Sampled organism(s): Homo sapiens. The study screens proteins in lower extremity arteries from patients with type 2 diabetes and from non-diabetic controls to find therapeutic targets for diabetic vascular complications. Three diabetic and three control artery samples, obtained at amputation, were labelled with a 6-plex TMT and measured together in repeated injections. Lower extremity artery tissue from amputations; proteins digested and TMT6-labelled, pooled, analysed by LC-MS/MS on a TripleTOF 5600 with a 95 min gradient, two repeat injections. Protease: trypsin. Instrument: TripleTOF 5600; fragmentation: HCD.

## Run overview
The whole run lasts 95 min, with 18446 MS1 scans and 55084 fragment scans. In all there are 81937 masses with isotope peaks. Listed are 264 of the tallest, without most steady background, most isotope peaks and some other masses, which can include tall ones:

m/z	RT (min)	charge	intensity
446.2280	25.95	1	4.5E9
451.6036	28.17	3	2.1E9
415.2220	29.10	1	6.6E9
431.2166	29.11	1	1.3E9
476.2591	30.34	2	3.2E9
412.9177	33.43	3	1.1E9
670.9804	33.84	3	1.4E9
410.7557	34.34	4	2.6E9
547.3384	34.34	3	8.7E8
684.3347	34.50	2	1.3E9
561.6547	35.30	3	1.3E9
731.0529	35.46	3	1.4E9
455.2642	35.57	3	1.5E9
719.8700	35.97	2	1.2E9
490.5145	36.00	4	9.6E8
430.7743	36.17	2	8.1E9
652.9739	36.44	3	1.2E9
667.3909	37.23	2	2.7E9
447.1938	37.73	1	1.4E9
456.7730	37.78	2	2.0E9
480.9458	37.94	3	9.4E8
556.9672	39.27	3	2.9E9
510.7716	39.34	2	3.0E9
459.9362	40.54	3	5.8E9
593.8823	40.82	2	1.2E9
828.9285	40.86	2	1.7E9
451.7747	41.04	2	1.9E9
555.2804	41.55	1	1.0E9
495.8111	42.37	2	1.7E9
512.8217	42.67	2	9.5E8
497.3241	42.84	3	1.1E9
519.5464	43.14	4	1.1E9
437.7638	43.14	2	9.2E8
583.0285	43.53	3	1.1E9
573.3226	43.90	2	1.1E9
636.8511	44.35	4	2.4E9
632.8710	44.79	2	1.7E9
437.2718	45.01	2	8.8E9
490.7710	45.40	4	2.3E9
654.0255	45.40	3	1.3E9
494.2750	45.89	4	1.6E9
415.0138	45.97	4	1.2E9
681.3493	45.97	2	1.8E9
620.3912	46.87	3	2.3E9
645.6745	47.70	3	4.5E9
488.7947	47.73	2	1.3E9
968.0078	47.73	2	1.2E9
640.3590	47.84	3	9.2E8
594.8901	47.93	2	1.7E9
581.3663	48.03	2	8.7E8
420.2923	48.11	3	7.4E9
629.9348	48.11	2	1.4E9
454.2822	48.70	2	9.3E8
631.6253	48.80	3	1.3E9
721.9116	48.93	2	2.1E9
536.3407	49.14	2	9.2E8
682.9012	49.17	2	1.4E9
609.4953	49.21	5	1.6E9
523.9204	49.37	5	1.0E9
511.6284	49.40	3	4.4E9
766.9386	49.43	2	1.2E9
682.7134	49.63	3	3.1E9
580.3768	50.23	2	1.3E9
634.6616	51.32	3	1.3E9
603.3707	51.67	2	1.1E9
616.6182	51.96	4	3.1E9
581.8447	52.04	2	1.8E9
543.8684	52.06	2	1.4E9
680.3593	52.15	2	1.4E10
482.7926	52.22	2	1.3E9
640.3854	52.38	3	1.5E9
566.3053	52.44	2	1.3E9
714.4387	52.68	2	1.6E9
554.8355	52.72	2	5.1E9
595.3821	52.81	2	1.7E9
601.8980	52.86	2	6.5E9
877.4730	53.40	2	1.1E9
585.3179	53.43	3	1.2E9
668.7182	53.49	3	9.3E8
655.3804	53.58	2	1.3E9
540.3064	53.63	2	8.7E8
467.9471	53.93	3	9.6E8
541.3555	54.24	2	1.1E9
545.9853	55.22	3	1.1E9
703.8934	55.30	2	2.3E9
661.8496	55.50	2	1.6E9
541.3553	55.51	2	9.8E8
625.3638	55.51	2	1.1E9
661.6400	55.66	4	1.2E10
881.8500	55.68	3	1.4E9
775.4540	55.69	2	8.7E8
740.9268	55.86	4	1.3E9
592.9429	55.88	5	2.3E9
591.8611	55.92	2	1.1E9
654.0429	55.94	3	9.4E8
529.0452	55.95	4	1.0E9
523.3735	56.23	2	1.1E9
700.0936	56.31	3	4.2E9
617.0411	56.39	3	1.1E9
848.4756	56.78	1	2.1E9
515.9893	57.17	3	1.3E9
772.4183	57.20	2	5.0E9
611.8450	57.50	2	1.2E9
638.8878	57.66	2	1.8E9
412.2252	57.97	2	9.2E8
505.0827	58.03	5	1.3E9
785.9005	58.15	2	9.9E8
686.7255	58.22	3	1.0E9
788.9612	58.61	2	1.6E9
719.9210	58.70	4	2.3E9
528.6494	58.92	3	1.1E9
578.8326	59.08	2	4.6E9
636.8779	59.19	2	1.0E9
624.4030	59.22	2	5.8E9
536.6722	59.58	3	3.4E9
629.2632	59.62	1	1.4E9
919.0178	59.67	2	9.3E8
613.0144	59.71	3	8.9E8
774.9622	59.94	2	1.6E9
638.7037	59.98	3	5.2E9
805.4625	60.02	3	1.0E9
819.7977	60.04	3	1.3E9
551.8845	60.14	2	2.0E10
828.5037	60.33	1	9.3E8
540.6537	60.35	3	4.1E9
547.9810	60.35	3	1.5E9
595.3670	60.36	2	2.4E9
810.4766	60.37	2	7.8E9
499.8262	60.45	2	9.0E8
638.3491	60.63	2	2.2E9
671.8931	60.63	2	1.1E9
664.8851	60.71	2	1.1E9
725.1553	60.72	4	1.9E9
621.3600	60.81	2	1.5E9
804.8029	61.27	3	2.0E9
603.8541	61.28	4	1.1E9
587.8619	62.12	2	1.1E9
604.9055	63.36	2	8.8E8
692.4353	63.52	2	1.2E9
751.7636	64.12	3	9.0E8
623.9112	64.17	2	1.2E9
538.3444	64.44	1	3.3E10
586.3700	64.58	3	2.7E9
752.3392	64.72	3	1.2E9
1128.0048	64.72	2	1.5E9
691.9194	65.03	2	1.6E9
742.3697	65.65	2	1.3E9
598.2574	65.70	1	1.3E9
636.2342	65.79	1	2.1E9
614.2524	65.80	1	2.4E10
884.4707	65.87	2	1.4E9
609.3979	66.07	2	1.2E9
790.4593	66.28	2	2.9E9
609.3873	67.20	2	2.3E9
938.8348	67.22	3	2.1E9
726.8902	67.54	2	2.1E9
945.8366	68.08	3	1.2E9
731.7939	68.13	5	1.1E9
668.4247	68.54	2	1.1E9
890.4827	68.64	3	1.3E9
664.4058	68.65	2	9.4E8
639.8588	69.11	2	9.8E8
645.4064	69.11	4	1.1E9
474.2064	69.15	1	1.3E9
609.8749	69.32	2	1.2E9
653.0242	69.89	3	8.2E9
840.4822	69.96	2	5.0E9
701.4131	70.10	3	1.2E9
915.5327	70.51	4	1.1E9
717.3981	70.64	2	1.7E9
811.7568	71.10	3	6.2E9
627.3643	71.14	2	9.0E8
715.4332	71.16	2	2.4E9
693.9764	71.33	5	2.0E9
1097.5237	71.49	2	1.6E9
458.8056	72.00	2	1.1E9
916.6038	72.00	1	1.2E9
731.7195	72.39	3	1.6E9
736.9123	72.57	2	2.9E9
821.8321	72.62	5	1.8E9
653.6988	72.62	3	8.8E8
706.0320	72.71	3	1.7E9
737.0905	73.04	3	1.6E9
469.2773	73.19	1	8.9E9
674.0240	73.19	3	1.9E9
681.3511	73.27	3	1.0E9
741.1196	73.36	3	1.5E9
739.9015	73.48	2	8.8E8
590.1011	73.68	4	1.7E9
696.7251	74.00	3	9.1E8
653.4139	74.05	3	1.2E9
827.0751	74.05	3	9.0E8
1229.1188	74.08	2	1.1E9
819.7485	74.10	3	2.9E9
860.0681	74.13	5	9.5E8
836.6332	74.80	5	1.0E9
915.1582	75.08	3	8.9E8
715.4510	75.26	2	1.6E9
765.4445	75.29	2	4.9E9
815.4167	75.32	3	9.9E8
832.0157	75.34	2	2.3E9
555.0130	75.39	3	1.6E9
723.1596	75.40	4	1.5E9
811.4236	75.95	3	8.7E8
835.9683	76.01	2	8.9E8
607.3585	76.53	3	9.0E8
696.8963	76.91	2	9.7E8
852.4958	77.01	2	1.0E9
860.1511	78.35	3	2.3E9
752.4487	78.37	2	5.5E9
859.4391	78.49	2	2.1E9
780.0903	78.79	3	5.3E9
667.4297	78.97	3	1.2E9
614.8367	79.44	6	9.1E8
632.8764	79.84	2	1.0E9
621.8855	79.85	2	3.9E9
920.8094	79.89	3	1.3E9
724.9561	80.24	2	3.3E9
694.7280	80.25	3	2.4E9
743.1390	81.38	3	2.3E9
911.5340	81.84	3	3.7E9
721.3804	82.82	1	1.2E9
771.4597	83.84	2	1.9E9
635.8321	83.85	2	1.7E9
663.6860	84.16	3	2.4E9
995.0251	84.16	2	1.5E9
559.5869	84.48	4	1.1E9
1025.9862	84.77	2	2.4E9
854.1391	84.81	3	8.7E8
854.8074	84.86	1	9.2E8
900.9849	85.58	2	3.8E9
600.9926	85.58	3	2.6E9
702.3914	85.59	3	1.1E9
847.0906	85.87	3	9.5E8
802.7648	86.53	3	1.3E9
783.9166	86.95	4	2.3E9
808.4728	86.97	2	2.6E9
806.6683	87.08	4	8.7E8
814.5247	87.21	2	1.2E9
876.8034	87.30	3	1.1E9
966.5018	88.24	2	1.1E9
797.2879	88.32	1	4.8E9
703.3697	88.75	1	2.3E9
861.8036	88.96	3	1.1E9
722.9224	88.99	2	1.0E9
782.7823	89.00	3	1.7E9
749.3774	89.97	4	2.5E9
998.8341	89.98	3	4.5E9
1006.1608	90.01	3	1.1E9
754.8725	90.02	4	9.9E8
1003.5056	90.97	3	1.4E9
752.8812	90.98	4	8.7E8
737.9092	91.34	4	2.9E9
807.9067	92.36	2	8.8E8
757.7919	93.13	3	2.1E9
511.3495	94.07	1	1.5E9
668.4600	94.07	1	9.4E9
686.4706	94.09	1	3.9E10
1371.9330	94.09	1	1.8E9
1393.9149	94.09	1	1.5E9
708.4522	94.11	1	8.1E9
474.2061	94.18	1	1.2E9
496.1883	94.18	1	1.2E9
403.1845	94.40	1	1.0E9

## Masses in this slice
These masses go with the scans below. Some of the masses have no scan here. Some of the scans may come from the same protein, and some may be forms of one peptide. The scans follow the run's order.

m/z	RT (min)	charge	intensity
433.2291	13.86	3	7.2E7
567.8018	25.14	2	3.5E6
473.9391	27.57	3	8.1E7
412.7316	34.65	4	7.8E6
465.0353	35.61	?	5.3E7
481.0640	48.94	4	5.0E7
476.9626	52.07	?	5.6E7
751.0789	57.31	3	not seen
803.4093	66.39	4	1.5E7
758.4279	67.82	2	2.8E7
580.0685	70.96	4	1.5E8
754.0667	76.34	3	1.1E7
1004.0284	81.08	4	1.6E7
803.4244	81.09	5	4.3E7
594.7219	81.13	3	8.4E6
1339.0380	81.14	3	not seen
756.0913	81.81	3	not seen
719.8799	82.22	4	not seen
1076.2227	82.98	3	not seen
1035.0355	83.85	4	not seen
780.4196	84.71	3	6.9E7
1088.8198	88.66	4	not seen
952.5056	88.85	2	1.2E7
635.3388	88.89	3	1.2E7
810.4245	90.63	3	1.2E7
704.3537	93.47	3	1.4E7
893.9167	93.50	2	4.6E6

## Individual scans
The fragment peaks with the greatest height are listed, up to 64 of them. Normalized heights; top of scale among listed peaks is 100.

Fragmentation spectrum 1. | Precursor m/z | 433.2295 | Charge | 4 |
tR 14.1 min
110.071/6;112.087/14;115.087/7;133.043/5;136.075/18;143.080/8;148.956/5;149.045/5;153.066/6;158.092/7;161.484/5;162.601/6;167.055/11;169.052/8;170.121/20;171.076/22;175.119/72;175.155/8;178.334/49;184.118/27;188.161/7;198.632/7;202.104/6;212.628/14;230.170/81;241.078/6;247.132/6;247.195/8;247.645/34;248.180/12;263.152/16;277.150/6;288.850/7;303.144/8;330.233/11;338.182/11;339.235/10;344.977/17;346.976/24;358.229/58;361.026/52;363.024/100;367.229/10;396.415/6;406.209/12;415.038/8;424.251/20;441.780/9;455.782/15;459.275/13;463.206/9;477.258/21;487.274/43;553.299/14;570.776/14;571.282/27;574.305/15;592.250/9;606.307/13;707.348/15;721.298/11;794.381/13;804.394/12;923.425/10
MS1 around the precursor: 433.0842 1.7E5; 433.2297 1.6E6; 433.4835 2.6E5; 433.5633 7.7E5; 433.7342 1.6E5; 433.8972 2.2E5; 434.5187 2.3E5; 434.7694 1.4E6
Fragment matches:
y1	175.12
y3	463.21
y4	592.25
y5	721.30
b1	367.23
b1^2	184.12
b2	424.25
b2^2	212.63
b3	553.30
b3^2	277.15
b4^2	455.78
y1-17	158.09
a1	339.24
immonium H	110.07
immonium R-17	112.09
immonium C(cam)	133.04
cleaved tag	230.17
Possible sequences:
1) [+229.1629]-HGEK[+229.1629]VEEC[+57.0215]QR, probability 0.90
Source protein: Plectin (PLEC, Q15149)

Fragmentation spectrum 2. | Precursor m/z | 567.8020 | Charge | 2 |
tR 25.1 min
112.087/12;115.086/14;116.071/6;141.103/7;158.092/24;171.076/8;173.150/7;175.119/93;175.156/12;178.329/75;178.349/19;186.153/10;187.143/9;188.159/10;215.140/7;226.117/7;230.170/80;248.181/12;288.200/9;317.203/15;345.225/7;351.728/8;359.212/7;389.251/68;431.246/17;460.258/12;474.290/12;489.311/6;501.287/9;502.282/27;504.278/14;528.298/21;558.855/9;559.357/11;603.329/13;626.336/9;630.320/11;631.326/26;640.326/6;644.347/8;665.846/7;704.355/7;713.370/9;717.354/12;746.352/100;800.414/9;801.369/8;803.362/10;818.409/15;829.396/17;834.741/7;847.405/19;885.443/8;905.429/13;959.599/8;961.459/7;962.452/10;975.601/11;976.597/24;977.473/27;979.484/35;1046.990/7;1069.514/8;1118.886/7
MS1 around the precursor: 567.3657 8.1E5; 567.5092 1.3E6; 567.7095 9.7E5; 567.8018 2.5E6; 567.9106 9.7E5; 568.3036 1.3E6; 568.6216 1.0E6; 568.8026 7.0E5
Fragment matches:
y1	175.12
y2	288.20
y3	389.25
y4	504.28
y6	704.36
b1	317.20
b2	431.25
b3	502.28
b4	631.33
b5	746.35
b6	847.41
y1-17	158.09
y7-17	801.37
b6-18	829.40
a3	474.29
a4	603.33
int. TL-28	187.14
int. TL	215.14
immonium R-17	112.09
cleaved tag	230.17
Possible sequences:
1) [+229.1629]-SNAEDTLR, probability 0.99
Source protein: Plectin (PLEC, Q15149)

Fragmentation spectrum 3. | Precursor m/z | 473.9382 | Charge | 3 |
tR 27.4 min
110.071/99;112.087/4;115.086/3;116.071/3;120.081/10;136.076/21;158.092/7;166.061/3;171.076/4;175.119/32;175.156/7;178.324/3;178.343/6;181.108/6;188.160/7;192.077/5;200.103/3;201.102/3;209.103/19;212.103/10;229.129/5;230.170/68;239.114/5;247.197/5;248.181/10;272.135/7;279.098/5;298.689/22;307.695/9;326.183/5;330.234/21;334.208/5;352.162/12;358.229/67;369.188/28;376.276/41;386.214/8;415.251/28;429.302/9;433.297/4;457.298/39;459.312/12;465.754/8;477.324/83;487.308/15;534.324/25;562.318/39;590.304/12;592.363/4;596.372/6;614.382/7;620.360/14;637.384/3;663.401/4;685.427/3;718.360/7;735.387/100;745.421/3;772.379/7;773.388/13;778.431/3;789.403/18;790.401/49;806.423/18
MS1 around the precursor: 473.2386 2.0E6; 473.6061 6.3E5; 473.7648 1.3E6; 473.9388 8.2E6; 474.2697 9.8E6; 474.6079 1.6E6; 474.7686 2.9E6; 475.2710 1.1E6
Fragment matches:
y1	376.28
y2	477.32
y3	614.38
y3^2	307.70
b1	358.23
b2	457.30
b3	620.36
b4	735.39
b5	806.42
y2-18	459.31
y3-18	596.37
y3-18^2	298.69
y4-18^2	334.21
b4-17	718.36
b5-17	789.40
a1	330.23
a2	429.30
a3	592.36
a5	778.43
int. AH-28	181.11
int. AH	209.10
int. HT	239.11
int. YD	279.10
immonium H	110.07
immonium Y	136.08
cleaved tag	230.17
Possible sequences:
1) [+229.1629]-QVYDAHTK[+229.1629], probability 0.99
Source protein: Caveolin-1 (CAV1, Q03135)

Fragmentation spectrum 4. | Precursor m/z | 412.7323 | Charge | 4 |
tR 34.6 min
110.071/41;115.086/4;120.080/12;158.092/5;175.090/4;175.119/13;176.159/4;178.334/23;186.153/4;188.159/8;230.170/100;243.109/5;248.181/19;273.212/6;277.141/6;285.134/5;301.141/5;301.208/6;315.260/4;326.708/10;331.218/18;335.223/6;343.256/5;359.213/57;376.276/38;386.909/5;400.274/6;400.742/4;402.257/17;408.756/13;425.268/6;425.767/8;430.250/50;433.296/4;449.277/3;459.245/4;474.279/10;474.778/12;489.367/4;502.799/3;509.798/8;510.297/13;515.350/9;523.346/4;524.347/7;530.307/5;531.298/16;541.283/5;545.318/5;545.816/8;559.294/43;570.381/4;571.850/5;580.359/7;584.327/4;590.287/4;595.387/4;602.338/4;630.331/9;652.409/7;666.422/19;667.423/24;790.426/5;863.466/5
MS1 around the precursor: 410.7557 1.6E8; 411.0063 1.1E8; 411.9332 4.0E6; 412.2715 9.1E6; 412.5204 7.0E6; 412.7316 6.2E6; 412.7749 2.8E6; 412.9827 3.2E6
Fragment matches:
y1	376.28
y3^2	335.22
y4^2	408.76
y5^2	474.28
y6^2	509.80
y7^2	545.32
b1	359.21
b2	430.25
b3	559.29
b4	630.33
y2-17	515.35
y3-17	652.41
y3-17^2	326.71
b3-18	541.28
a1	331.22
a2	402.26
a3	531.30
a4	602.34
int. FH	285.13
immonium H	110.07
immonium F	120.08
cleaved tag	230.17
Possible sequences:
1) [+229.1629]-EAEAAMFHRK[+229.1629], probability 0.99
Source protein: a variant or close relative of Pyruvate kinase PKM (PKM, P14618)

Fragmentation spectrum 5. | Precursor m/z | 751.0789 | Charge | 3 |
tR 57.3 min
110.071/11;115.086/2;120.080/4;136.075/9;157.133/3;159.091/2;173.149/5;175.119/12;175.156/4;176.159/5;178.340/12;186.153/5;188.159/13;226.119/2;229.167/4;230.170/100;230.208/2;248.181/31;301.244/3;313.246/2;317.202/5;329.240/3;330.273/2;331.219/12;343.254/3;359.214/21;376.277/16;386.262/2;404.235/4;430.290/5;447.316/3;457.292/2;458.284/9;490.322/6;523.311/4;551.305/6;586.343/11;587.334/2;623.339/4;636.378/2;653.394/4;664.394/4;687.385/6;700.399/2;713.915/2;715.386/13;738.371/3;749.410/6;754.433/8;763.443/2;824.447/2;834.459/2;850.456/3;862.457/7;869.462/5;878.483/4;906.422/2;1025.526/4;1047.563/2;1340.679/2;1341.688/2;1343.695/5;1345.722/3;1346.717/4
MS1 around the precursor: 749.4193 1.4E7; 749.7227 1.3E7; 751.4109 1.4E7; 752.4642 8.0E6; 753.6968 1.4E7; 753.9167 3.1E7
Fragment matches:
y1	376.28
y2	490.32
y4	754.43
y5	869.46
b1	359.21
b2	458.28
b3	586.34
b4	715.39
b5	862.46
b6	1025.53
b8^2	749.41
y9-18^2	824.45
a1	331.22
a2	430.29
a5	834.46
immonium F	120.08
immonium Y	136.08
cleaved tag	230.17
Possible sequences:
1) [+229.1629]-EVQEFYK[+229.1629]DTYNK[+229.1629], probability 0.99
Source protein: CD9 antigen (CD9, P21926)

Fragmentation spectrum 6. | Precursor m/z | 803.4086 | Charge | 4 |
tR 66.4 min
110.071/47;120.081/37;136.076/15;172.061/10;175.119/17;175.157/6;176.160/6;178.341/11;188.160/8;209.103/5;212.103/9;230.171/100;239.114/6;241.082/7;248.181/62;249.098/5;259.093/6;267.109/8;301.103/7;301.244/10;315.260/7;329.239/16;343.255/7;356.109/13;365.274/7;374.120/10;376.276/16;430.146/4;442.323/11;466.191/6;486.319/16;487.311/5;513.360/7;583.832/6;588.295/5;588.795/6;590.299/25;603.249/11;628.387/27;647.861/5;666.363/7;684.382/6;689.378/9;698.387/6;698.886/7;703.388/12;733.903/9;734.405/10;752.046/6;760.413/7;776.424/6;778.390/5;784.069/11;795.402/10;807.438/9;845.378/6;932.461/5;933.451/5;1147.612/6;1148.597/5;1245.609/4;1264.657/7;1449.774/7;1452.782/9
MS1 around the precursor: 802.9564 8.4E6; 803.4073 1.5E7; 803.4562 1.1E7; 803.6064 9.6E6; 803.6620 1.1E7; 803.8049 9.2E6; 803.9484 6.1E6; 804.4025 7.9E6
Fragment matches:
y1	175.12
y5	666.36
y6	795.40
y7	932.46
b1	329.24
b2	442.32
b3	513.36
b4	628.39
a1	301.24
immonium H	110.07
immonium F	120.08
immonium Y	136.08
cleaved tag	230.17
Possible sequences:
1) [+229.1629]-VLADPSDDTK[+229.1629]GFFDPNTHENLTYR, probability 0.90
Source protein: Plectin (PLEC, Q15149)

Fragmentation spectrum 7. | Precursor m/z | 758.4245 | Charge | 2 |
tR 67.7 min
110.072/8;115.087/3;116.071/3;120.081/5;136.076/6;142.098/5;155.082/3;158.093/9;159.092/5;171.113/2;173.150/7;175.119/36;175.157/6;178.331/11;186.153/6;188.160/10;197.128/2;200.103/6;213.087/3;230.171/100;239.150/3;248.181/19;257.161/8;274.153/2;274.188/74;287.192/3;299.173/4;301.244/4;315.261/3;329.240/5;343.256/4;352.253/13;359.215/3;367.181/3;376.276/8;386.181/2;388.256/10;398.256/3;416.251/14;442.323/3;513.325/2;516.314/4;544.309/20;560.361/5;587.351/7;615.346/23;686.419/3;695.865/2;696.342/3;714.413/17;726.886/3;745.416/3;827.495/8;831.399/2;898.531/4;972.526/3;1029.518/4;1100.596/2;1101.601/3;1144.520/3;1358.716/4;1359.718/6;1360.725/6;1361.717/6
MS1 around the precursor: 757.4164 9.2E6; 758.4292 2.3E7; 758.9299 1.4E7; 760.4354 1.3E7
Fragment matches:
y1	175.12
y2	274.19
b1	416.25
b2	544.31
b3	615.35
b4	714.41
b5	827.50
b6	898.53
y1-17	158.09
y2-17	257.16
a1	388.26
a2	516.31
a3	587.35
a4	686.42
int. AV	171.11
int. QA	200.10
int. QAV	299.17
immonium W	159.09
cleaved tag	230.17
Possible sequences:
1) [+229.1629]-WQAVLAQTDVR, probability 0.90
Source protein: Plectin (PLEC, Q15149)

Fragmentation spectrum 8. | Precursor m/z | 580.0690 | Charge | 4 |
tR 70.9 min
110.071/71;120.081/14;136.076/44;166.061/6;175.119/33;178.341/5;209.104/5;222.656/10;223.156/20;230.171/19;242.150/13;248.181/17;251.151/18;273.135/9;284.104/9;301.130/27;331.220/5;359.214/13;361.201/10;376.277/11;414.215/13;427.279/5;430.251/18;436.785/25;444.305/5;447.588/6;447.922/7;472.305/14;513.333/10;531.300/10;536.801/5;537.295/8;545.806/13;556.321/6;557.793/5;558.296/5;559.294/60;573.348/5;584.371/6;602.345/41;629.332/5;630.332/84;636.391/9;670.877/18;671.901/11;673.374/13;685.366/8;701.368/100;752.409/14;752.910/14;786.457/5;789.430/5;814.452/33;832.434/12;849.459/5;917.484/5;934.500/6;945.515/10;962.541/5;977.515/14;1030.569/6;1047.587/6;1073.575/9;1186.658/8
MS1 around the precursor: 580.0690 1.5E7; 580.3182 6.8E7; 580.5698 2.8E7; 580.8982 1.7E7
Fragment matches:
y1	175.12
y2	331.22
y3	444.31
y3^2	222.66
y4	573.35
y6	849.46
y7	962.54
y8^2	545.81
y9^2	602.35
y10^2	670.88
y10^3	447.59
y11^2	752.41
b1	359.21
b2	430.25
b3	559.29
b4	630.33
b5	701.37
b6	814.45
b7	977.52
b8^2	557.79
y3-17	427.28
y4-17	556.32
y5-17	685.37
y6-17	832.43
y7-17	945.52
y8-17	1073.58
y8-18^2	536.80
y8-17^2	537.30
y9-17	1186.66
a3	531.30
a5	673.37
a6	786.46
int. HL-28	223.16
int. LQ	242.15
int. HL	251.15
int. YH-28	273.14
int. YH	301.13
int. IYH	414.22
immonium H	110.07
immonium F	120.08
immonium Y	136.08
cleaved tag	230.17
y10^3 iso1	447.92
b8^2 iso1	558.30
y11^2 iso1	752.91
Possible sequences:
1) [+229.1629]-EAEAAIYHLQLFEELRR, probability 0.99
Source protein: Pyruvate kinase PKM (PKM, P14618)

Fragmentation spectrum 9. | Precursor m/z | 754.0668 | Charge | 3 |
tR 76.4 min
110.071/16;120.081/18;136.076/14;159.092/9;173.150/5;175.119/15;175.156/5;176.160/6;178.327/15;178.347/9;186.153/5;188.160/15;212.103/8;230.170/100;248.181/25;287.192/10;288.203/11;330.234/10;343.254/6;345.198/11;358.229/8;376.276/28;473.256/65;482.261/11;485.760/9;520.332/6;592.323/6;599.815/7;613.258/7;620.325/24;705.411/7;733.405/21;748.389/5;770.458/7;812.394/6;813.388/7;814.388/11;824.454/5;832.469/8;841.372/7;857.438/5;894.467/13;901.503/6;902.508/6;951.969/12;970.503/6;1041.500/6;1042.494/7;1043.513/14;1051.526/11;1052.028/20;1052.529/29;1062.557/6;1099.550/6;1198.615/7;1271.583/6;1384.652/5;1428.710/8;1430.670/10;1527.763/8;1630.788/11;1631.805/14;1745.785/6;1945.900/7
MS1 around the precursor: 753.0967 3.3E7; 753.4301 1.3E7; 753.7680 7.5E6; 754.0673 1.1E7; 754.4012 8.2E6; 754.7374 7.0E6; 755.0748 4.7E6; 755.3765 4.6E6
Fragment matches: none made
Possible sequences: not identified

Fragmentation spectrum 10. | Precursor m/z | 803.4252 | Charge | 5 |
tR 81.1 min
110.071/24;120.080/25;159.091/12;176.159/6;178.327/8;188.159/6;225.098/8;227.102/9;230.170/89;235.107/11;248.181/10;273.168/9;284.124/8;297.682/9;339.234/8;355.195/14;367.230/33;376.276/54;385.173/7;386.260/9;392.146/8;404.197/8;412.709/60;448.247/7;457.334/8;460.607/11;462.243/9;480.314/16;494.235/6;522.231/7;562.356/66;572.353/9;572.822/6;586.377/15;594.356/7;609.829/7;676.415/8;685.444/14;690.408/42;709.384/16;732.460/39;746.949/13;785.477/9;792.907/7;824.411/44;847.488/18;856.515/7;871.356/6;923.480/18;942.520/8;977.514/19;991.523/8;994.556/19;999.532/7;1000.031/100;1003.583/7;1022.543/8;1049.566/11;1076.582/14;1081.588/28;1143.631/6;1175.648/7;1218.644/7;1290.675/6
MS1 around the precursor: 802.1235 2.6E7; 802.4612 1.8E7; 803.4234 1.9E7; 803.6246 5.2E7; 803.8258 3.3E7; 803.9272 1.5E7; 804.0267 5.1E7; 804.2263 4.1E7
Fragment matches:
y1	376.28
y2	562.36
y4	732.46
y5	847.49
y6	994.56
y7	1081.59
y8	1218.64
y8^2	609.83
b1	367.23
b2	480.31
b3	594.36
b3^2	297.68
b4	709.38
b4^2	355.20
b5	824.41
b5^2	412.71
b6	923.48
b6^2	462.24
b7	1022.54
b8^2	690.41
b8^3	460.61
b9^2	746.95
b12^2	942.52
b13^2	1000.03
b14^2	1049.57
y2-17^2	273.17
y12-18^2	792.91
b5-17^2	404.20
b13-17^2	991.52
a1	339.23
int. HS	225.10
int. EP	227.10
int. SF	235.11
int. PEG	284.12
int. PEGT	385.17
int. DFE	392.15
int. VK[+229.1629]	457.33
int. PEGTH	522.23
int. K[+229.1629]ID	586.38
int. VK[+229.1629]ID	685.44
immonium H	110.07
immonium F	120.08
immonium W	159.09
cleaved tag	230.17
Possible sequences:
1) [+229.1629]-HLNDDVVK[+229.1629]IDFEDVIAEPEGTHSFDGIWK[+229.1629], probability 0.99
Source protein: Caveolin-1 (CAV1, Q03135)

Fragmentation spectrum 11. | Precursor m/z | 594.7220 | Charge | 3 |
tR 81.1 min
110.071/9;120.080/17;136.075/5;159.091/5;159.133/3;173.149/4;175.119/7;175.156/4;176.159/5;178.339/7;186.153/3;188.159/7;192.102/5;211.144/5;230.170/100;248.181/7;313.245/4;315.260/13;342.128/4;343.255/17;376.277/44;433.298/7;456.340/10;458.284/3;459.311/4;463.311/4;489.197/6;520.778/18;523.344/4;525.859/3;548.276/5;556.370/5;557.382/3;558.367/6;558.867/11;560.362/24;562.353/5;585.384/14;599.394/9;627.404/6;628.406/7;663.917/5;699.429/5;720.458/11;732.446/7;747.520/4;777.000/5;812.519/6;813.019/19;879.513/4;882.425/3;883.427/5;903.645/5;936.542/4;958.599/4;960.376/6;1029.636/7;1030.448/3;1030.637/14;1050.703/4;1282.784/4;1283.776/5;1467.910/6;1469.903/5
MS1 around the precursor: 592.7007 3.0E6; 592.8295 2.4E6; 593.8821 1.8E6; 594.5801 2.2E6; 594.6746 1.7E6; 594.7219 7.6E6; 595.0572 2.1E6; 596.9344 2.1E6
Fragment matches:
y1	376.28
y4	903.65
y5	1050.70
y5^2	525.86
y6^2	599.39
y7^2	663.92
y8^2	720.46
b1	343.26
b2	456.34
b3	585.38
b4	732.45
b5	879.51
b6	936.54
a1	315.26
a3	557.38
immonium F	120.08
cleaved tag	230.17
Possible sequences:
1) [+229.1629]-ILEFFGLK[+229.1629]K[+229.1629], probability 0.99
Source protein: Protein disulfide-isomerase (P4HB, P07237)

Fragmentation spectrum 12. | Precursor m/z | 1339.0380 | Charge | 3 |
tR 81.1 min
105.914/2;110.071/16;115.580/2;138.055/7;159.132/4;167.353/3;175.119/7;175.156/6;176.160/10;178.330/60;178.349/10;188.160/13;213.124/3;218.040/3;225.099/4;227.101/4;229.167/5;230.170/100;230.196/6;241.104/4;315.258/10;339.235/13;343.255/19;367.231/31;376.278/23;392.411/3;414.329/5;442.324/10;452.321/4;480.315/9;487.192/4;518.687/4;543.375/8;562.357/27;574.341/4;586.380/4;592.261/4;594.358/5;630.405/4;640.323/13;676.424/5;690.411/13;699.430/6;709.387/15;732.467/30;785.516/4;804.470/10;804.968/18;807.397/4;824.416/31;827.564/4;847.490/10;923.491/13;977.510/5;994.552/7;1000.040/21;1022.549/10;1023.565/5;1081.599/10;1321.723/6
Fragment matches:
y1	376.28
y2	562.36
y4	732.47
y5	847.49
y6	994.55
y7	1081.60
b1	367.23
b2	480.32
b3	594.36
b4	709.39
b5	824.42
b6	923.49
b7	1022.55
b8^2	690.41
b10^2	804.47
b13^2	1000.04
b5-17	807.40
a1	339.24
a2	452.32
int. HS	225.10
int. K[+229.1629]ID	586.38
immonium H	110.07
cleaved tag	230.17
b10^2 iso1	804.97
Possible sequences:
1) [+229.1629]-HLNDDVVK[+229.1629]IDFEDVIAEPEGTHSFDGIWK[+229.1629] selected as M+2, probability 0.99
Source protein: Caveolin-1 (CAV1, Q03135)

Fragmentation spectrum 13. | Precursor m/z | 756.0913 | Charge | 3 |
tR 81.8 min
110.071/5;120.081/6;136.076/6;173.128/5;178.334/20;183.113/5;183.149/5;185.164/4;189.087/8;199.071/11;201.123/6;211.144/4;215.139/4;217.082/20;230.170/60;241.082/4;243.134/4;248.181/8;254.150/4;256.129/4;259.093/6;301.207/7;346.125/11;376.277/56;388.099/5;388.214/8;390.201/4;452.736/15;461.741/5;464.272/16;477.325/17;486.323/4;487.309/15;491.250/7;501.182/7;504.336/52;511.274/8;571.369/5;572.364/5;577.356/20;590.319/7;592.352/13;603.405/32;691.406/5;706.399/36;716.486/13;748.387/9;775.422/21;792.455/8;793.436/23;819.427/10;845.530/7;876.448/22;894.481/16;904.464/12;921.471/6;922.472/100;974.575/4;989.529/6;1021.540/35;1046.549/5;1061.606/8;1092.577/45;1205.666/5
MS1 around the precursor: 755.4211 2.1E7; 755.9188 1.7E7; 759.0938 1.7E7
Fragment matches:
y1	376.28
y2	504.34
y3	603.41
y4	716.49
y5	845.53
y6	974.58
y7	1061.61
b1	301.21
b2	464.27
b3	577.36
b4	706.40
b5	793.44
b6	922.47
b7	1021.54
b8	1092.58
b9	1205.67
y2-18	486.32
y2-17	487.31
b5-18	775.42
b6-18	904.46
a6	894.48
int. IS-28	173.13
int. IS-18	183.11
int. ES-28	189.09
int. ES-18	199.07
int. IS	201.12
int. LE-28	215.14
int. ES	217.08
int. EE-18	241.08
int. LE	243.13
int. EE	259.09
int. ESE	346.13
immonium Y	136.08
cleaved tag	230.17
Possible sequences:
1) [+229.1629]-AYLESEVAISEELVQK[+229.1629], probability 0.99
Source protein: Reticulon-4 (RTN4, Q9NQC3)

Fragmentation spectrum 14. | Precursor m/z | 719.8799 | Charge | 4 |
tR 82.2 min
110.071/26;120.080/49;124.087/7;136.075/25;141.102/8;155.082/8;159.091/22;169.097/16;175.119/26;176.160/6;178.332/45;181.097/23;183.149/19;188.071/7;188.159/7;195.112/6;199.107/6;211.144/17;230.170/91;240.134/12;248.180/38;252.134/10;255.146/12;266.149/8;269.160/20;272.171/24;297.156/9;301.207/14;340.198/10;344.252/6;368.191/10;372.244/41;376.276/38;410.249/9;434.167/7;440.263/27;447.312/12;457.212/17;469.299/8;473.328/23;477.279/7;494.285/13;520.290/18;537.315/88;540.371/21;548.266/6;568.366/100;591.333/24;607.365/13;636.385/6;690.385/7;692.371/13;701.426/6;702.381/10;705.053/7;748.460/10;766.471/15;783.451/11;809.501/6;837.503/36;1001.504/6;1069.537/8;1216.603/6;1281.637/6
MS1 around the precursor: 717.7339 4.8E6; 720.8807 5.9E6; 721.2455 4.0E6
Fragment matches:
y1	175.12
y2	272.17
y4	440.26
y5	537.32
y5^2	269.16
y6	636.39
y7	783.45
y10	1069.54
y11	1216.60
b1	301.21
b2	372.24
b3	469.30
b4	568.37
b6	766.47
b7	837.50
y2-17	255.15
y5-17	520.29
b6-18	748.46
a2	344.25
a4	540.37
int. AP-28	141.10
int. AP	169.10
int. PT-18	181.10
int. PL-28	183.15
int. PP	195.11
int. PT	199.11
int. PL	211.14
int. APA	240.13
int. PPA	266.15
int. PAAG	297.16
int. PAAGA	368.19
int. DFGN	434.17
int. PLMD	457.21
immonium F	120.08
cleaved tag	230.17
Possible sequences:
1) [+229.1629]-AAPVPTAPAAGAPLMDFGNDFVPPAPR, probability 0.99
Source protein: Reticulon-4 (RTN4, Q9NQC3)

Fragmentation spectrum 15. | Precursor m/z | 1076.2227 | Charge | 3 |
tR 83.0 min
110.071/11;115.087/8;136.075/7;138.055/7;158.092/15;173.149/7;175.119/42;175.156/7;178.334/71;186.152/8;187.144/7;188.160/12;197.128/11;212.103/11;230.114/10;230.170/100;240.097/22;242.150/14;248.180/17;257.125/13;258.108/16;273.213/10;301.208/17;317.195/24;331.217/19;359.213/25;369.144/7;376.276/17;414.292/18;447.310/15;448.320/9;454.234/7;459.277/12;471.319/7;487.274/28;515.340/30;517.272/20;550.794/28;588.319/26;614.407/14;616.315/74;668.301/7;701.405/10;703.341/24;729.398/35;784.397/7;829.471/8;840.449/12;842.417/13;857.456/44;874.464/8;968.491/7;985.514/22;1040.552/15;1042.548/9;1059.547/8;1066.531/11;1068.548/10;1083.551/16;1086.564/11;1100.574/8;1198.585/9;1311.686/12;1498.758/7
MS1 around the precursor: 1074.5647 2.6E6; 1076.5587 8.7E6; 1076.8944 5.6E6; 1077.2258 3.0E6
Fragment matches:
y1	175.12
y3	317.20
y5	517.27
y7	703.34
y10	1100.57
y10^2	550.79
b1	359.21
b2	487.27
b3	616.32
b4	729.40
b5	857.46
b6	985.51
b7	1086.56
y1-17	158.09
y8-17	842.42
y10-17	1083.55
y11-17	1198.59
b6-17	968.49
b7-18	1068.55
a1	331.22
a2	459.28
a3	588.32
a4	701.41
int. QT-18	212.10
int. QT	230.11
int. QE-18	240.10
int. LQ	242.15
int. QQ	257.13
int. QE	258.11
cleaved tag	230.17
Possible sequences:
1) [+229.1629]-EQELQQTLQQEQSVLDQLRGEAEAAR, probability 0.90
Source protein: Plectin (PLEC, Q15149)

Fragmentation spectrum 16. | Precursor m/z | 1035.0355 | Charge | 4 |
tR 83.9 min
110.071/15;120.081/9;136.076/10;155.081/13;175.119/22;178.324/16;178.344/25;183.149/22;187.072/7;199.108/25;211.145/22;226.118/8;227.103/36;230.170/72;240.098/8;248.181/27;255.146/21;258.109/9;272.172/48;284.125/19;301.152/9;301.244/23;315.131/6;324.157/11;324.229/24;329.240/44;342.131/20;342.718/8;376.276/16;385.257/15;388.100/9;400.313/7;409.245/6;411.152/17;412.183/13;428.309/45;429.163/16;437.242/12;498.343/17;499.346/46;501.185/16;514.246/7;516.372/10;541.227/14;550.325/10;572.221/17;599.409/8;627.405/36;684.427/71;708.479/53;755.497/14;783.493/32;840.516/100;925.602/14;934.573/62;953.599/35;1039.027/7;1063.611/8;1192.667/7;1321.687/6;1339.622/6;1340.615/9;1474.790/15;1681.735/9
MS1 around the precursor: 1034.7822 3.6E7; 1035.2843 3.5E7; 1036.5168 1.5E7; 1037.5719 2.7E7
Fragment matches: none made
Possible sequences: not identified

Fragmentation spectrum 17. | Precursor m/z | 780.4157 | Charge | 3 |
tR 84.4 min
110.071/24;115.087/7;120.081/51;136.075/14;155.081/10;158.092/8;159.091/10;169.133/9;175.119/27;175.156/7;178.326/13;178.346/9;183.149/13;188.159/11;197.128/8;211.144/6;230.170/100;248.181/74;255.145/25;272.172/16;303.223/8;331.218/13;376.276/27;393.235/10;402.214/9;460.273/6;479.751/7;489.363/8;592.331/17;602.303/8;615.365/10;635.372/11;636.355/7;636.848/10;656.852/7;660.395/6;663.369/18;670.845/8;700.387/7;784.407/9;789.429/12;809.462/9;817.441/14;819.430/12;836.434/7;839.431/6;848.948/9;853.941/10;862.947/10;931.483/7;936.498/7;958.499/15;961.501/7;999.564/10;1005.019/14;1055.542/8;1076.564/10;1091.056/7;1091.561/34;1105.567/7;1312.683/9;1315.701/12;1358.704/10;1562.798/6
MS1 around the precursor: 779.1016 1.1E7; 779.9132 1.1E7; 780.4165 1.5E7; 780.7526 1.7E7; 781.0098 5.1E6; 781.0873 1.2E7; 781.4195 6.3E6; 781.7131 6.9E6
Fragment matches:
y1	175.12
y2	331.22
b6	836.43
b12^2	819.43
b15^2	1005.02
y1-17	158.09
immonium H	110.07
immonium F	120.08
immonium Y	136.08
cleaved tag	230.17
Possible sequences:
1) [+229.1629]-EAEAAIYHLQLFEELRR, carrying a sodium ion in place of a proton (+21.982 Da) at an undetermined site, probability 0.35
Source protein: Pyruvate kinase PKM (PKM, P14618), if the peptide is right

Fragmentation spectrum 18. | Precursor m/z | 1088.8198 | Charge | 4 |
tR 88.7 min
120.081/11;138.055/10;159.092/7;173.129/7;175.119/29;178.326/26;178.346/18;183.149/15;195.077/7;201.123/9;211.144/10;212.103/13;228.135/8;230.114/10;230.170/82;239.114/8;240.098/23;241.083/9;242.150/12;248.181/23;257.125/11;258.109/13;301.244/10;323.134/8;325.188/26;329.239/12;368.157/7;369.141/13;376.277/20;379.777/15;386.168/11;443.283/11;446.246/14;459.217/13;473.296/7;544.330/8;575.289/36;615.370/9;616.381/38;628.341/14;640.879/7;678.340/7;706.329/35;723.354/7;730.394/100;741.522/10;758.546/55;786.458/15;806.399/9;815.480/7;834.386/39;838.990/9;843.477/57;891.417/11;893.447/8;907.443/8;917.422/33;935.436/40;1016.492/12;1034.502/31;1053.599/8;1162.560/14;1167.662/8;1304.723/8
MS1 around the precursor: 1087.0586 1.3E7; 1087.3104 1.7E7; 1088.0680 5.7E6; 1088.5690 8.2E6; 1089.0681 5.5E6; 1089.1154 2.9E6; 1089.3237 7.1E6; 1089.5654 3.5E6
Fragment matches:
y1	175.12
y5	616.38
b2	446.25
b3	575.29
b4	706.33
b5	834.39
b6	935.44
b7	1034.50
b8	1162.56
b6-18	917.42
b7-18	1016.49
a6	907.44
int. QQE-18	368.16
int. QQE	386.17
immonium F	120.08
cleaved tag	230.17
Possible sequences:
1) [+229.1629]-SEEMQTVQQEQLLQETQALQQSFLSEK[+229.1629]DSLLQR selected as M+1, probability 0.85
Source protein: Plectin (PLEC, Q15149)

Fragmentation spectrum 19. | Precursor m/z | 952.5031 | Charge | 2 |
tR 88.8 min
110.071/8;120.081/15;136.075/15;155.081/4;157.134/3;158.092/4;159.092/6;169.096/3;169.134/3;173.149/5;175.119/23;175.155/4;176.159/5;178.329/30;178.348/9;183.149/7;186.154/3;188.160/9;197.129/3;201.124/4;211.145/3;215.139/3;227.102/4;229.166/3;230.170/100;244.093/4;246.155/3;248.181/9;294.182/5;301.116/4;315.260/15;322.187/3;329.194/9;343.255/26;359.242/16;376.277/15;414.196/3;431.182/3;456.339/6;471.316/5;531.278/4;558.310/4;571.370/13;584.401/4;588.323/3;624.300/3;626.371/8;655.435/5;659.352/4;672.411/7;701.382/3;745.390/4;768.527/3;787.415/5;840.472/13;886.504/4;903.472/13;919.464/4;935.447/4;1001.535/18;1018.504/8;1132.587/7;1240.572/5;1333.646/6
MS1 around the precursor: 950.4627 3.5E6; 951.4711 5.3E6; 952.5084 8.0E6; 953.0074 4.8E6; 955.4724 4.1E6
Fragment matches:
y1	175.12
y2	246.16
y3	359.24
y6	659.35
y8	903.47
y9	1018.50
y12	1333.65
b1	343.26
b2	456.34
b3	571.37
b4	672.41
b6	886.50
b7	1001.54
b8	1132.59
y1-17	158.09
a1	315.26
int. AND	301.12
int. LAND	414.20
cleaved tag	230.17
Possible sequences:
1) [+229.1629]-LLDTVDDMLANDIAR, probability 0.99
Source protein: EH domain-containing protein 1 (EHD1, Q9H4M9)

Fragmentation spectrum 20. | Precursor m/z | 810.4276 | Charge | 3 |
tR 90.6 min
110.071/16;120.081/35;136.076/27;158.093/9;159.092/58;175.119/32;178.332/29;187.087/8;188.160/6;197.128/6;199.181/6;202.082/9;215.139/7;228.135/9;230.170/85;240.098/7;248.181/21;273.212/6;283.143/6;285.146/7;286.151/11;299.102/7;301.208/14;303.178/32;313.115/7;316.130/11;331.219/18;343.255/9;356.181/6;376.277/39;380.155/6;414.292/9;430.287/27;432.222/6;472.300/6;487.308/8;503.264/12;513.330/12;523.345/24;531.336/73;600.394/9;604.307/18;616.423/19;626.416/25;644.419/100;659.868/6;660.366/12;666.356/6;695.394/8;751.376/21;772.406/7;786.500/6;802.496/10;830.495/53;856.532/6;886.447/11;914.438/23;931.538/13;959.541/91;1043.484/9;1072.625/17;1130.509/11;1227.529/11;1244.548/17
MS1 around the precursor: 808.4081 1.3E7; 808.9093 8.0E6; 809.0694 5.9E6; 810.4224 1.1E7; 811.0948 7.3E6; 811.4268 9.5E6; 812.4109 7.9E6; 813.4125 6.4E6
Fragment matches:
y1	175.12
y2	303.18
y3	432.22
y4	503.26
y5	604.31
y6	751.38
y7	914.44
y8	1043.48
y9	1130.51
y10	1244.55
b1	331.22
b2	430.29
b3	531.34
b4	644.42
b5	830.50
b6	959.54
b7	1072.63
y1-17	158.09
y2-17	286.15
y10-17	1227.53
b3-18	513.33
b4-18	626.42
a4	616.42
int. TI-18	197.13
int. NS	202.08
int. TI	215.14
int. IN	228.14
int. WE	316.13
immonium F	120.08
immonium Y	136.08
immonium W	159.09
cleaved tag	230.17
Possible sequences:
1) [+229.1629]-TVTIWEIINSEYFTAEQR, probability 0.99
Source protein: Plectin (PLEC, Q15149)

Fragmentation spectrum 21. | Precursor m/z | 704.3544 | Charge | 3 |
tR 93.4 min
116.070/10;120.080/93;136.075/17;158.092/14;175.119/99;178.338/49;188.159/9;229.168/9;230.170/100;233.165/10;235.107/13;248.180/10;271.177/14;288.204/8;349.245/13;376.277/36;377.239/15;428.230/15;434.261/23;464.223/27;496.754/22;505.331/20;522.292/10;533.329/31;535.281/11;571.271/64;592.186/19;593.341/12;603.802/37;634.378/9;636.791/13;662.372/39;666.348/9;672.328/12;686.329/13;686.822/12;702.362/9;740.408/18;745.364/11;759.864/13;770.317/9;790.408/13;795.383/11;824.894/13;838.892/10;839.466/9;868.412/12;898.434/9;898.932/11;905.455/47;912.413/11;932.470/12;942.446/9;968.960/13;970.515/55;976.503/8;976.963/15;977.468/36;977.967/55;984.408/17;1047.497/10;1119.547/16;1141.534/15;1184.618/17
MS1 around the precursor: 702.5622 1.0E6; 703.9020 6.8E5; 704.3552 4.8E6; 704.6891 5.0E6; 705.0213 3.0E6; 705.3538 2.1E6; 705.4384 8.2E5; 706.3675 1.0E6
Fragment matches:
y1	175.12
y2	288.20
y5	593.34
y6	740.41
y8	970.52
y10	1184.62
b1	377.24
b2	434.26
b3	533.33
b4	662.37
b8	1141.53
y1-17	158.09
y2-17	271.18
a1	349.25
a3	505.33
a4	634.38
immonium F	120.08
cleaved tag	230.17
Possible sequences:
1) [+229.1629]-FGVEQDVDMVFASFIR + a sodium ion in place of a proton (+21.982 Da) (site open), probability 0.90
Source protein: Pyruvate kinase PKM (PKM, P14618)

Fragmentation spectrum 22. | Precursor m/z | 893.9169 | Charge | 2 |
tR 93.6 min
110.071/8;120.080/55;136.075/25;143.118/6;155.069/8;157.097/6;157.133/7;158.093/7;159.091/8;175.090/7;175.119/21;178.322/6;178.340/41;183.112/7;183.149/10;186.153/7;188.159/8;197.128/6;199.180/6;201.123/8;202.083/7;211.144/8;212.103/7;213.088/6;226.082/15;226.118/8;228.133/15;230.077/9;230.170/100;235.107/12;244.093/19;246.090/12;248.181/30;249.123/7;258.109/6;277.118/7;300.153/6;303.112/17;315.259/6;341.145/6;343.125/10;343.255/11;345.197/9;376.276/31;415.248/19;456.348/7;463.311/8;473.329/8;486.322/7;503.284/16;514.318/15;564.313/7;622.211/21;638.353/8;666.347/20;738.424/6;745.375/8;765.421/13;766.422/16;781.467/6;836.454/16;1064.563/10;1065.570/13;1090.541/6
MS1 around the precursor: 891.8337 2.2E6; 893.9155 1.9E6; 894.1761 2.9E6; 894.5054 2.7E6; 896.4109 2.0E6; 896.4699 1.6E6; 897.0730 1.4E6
Fragment matches: none made
Possible sequences: no confident match

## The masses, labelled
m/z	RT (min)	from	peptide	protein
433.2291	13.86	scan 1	[+229.1629]-HGEK[+229.1629]VEEC[+57.0215]QR	PLEC
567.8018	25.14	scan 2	[+229.1629]-SNAEDTLR	PLEC
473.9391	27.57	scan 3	[+229.1629]-QVYDAHTK[+229.1629]	CAV1
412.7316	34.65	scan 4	[+229.1629]-EAEAAMFHRK[+229.1629]	a variant or close relative of PKM
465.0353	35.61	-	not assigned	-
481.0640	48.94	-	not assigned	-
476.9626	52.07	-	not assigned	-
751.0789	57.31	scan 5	[+229.1629]-EVQEFYK[+229.1629]DTYNK[+229.1629]	CD9
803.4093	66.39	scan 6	[+229.1629]-VLADPSDDTK[+229.1629]GFFDPNTHENLTYR	PLEC
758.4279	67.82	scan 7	[+229.1629]-WQAVLAQTDVR	PLEC
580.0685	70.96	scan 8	[+229.1629]-EAEAAIYHLQLFEELRR	PKM
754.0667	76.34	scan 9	not assigned	-
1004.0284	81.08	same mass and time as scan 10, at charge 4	[+229.1629]-HLNDDVVK[+229.1629]IDFEDVIAEPEGTHSFDGIWK[+229.1629]	CAV1
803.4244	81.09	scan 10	[+229.1629]-HLNDDVVK[+229.1629]IDFEDVIAEPEGTHSFDGIWK[+229.1629]	CAV1
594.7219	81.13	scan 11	[+229.1629]-ILEFFGLK[+229.1629]K[+229.1629]	P4HB
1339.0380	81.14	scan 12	[+229.1629]-HLNDDVVK[+229.1629]IDFEDVIAEPEGTHSFDGIWK[+229.1629] selected as M+2	CAV1
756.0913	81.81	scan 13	[+229.1629]-AYLESEVAISEELVQK[+229.1629]	RTN4
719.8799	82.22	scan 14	[+229.1629]-AAPVPTAPAAGAPLMDFGNDFVPPAPR	RTN4
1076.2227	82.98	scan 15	[+229.1629]-EQELQQTLQQEQSVLDQLRGEAEAAR	PLEC
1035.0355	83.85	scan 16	not assigned	-
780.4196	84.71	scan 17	[+229.1629]-EAEAAIYHLQLFEELRR plus a sodium ion in place of a proton (+21.982 Da), site not determined (only a guess)	PKM, if the peptide is right
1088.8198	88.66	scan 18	[+229.1629]-SEEMQTVQQEQLLQETQALQQSFLSEK[+229.1629]DSLLQR selected as M+1	PLEC
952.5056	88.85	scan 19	[+229.1629]-LLDTVDDMLANDIAR	EHD1
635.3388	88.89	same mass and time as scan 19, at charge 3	[+229.1629]-LLDTVDDMLANDIAR	EHD1
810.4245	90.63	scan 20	[+229.1629]-TVTIWEIINSEYFTAEQR	PLEC
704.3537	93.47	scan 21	[+229.1629]-FGVEQDVDMVFASFIR plus a sodium ion in place of a proton (+21.982 Da), site not determined	PKM
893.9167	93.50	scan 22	not assigned	-

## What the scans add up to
- Scans 1, 2, 6, 7, 15, 18 and 20: 7 peptides of Plectin (PLEC, Q15149). These scans cover residues 1325-1335, 1398-1407, 2090-2097, 2199-2224, 2610-2642, 3058-3075 and 3638-3661 of its 4684 residues.
- Scans 3, 10 and 12: 2 peptides of Caveolin-1 (CAV1, Q03135). These scans cover residues 40-47 and 58-86 of its 178 residues.
- Scans 4, 8 and 21: 3 peptides of Pyruvate kinase PKM (PKM, P14618) or of its close relatives. Scan 17 may belong here too.
- Scans 13 and 14: 2 peptides of Reticulon-4 (RTN4, Q9NQC3). These scans cover residues 65-91 and 1075-1090 of its 1192 residues.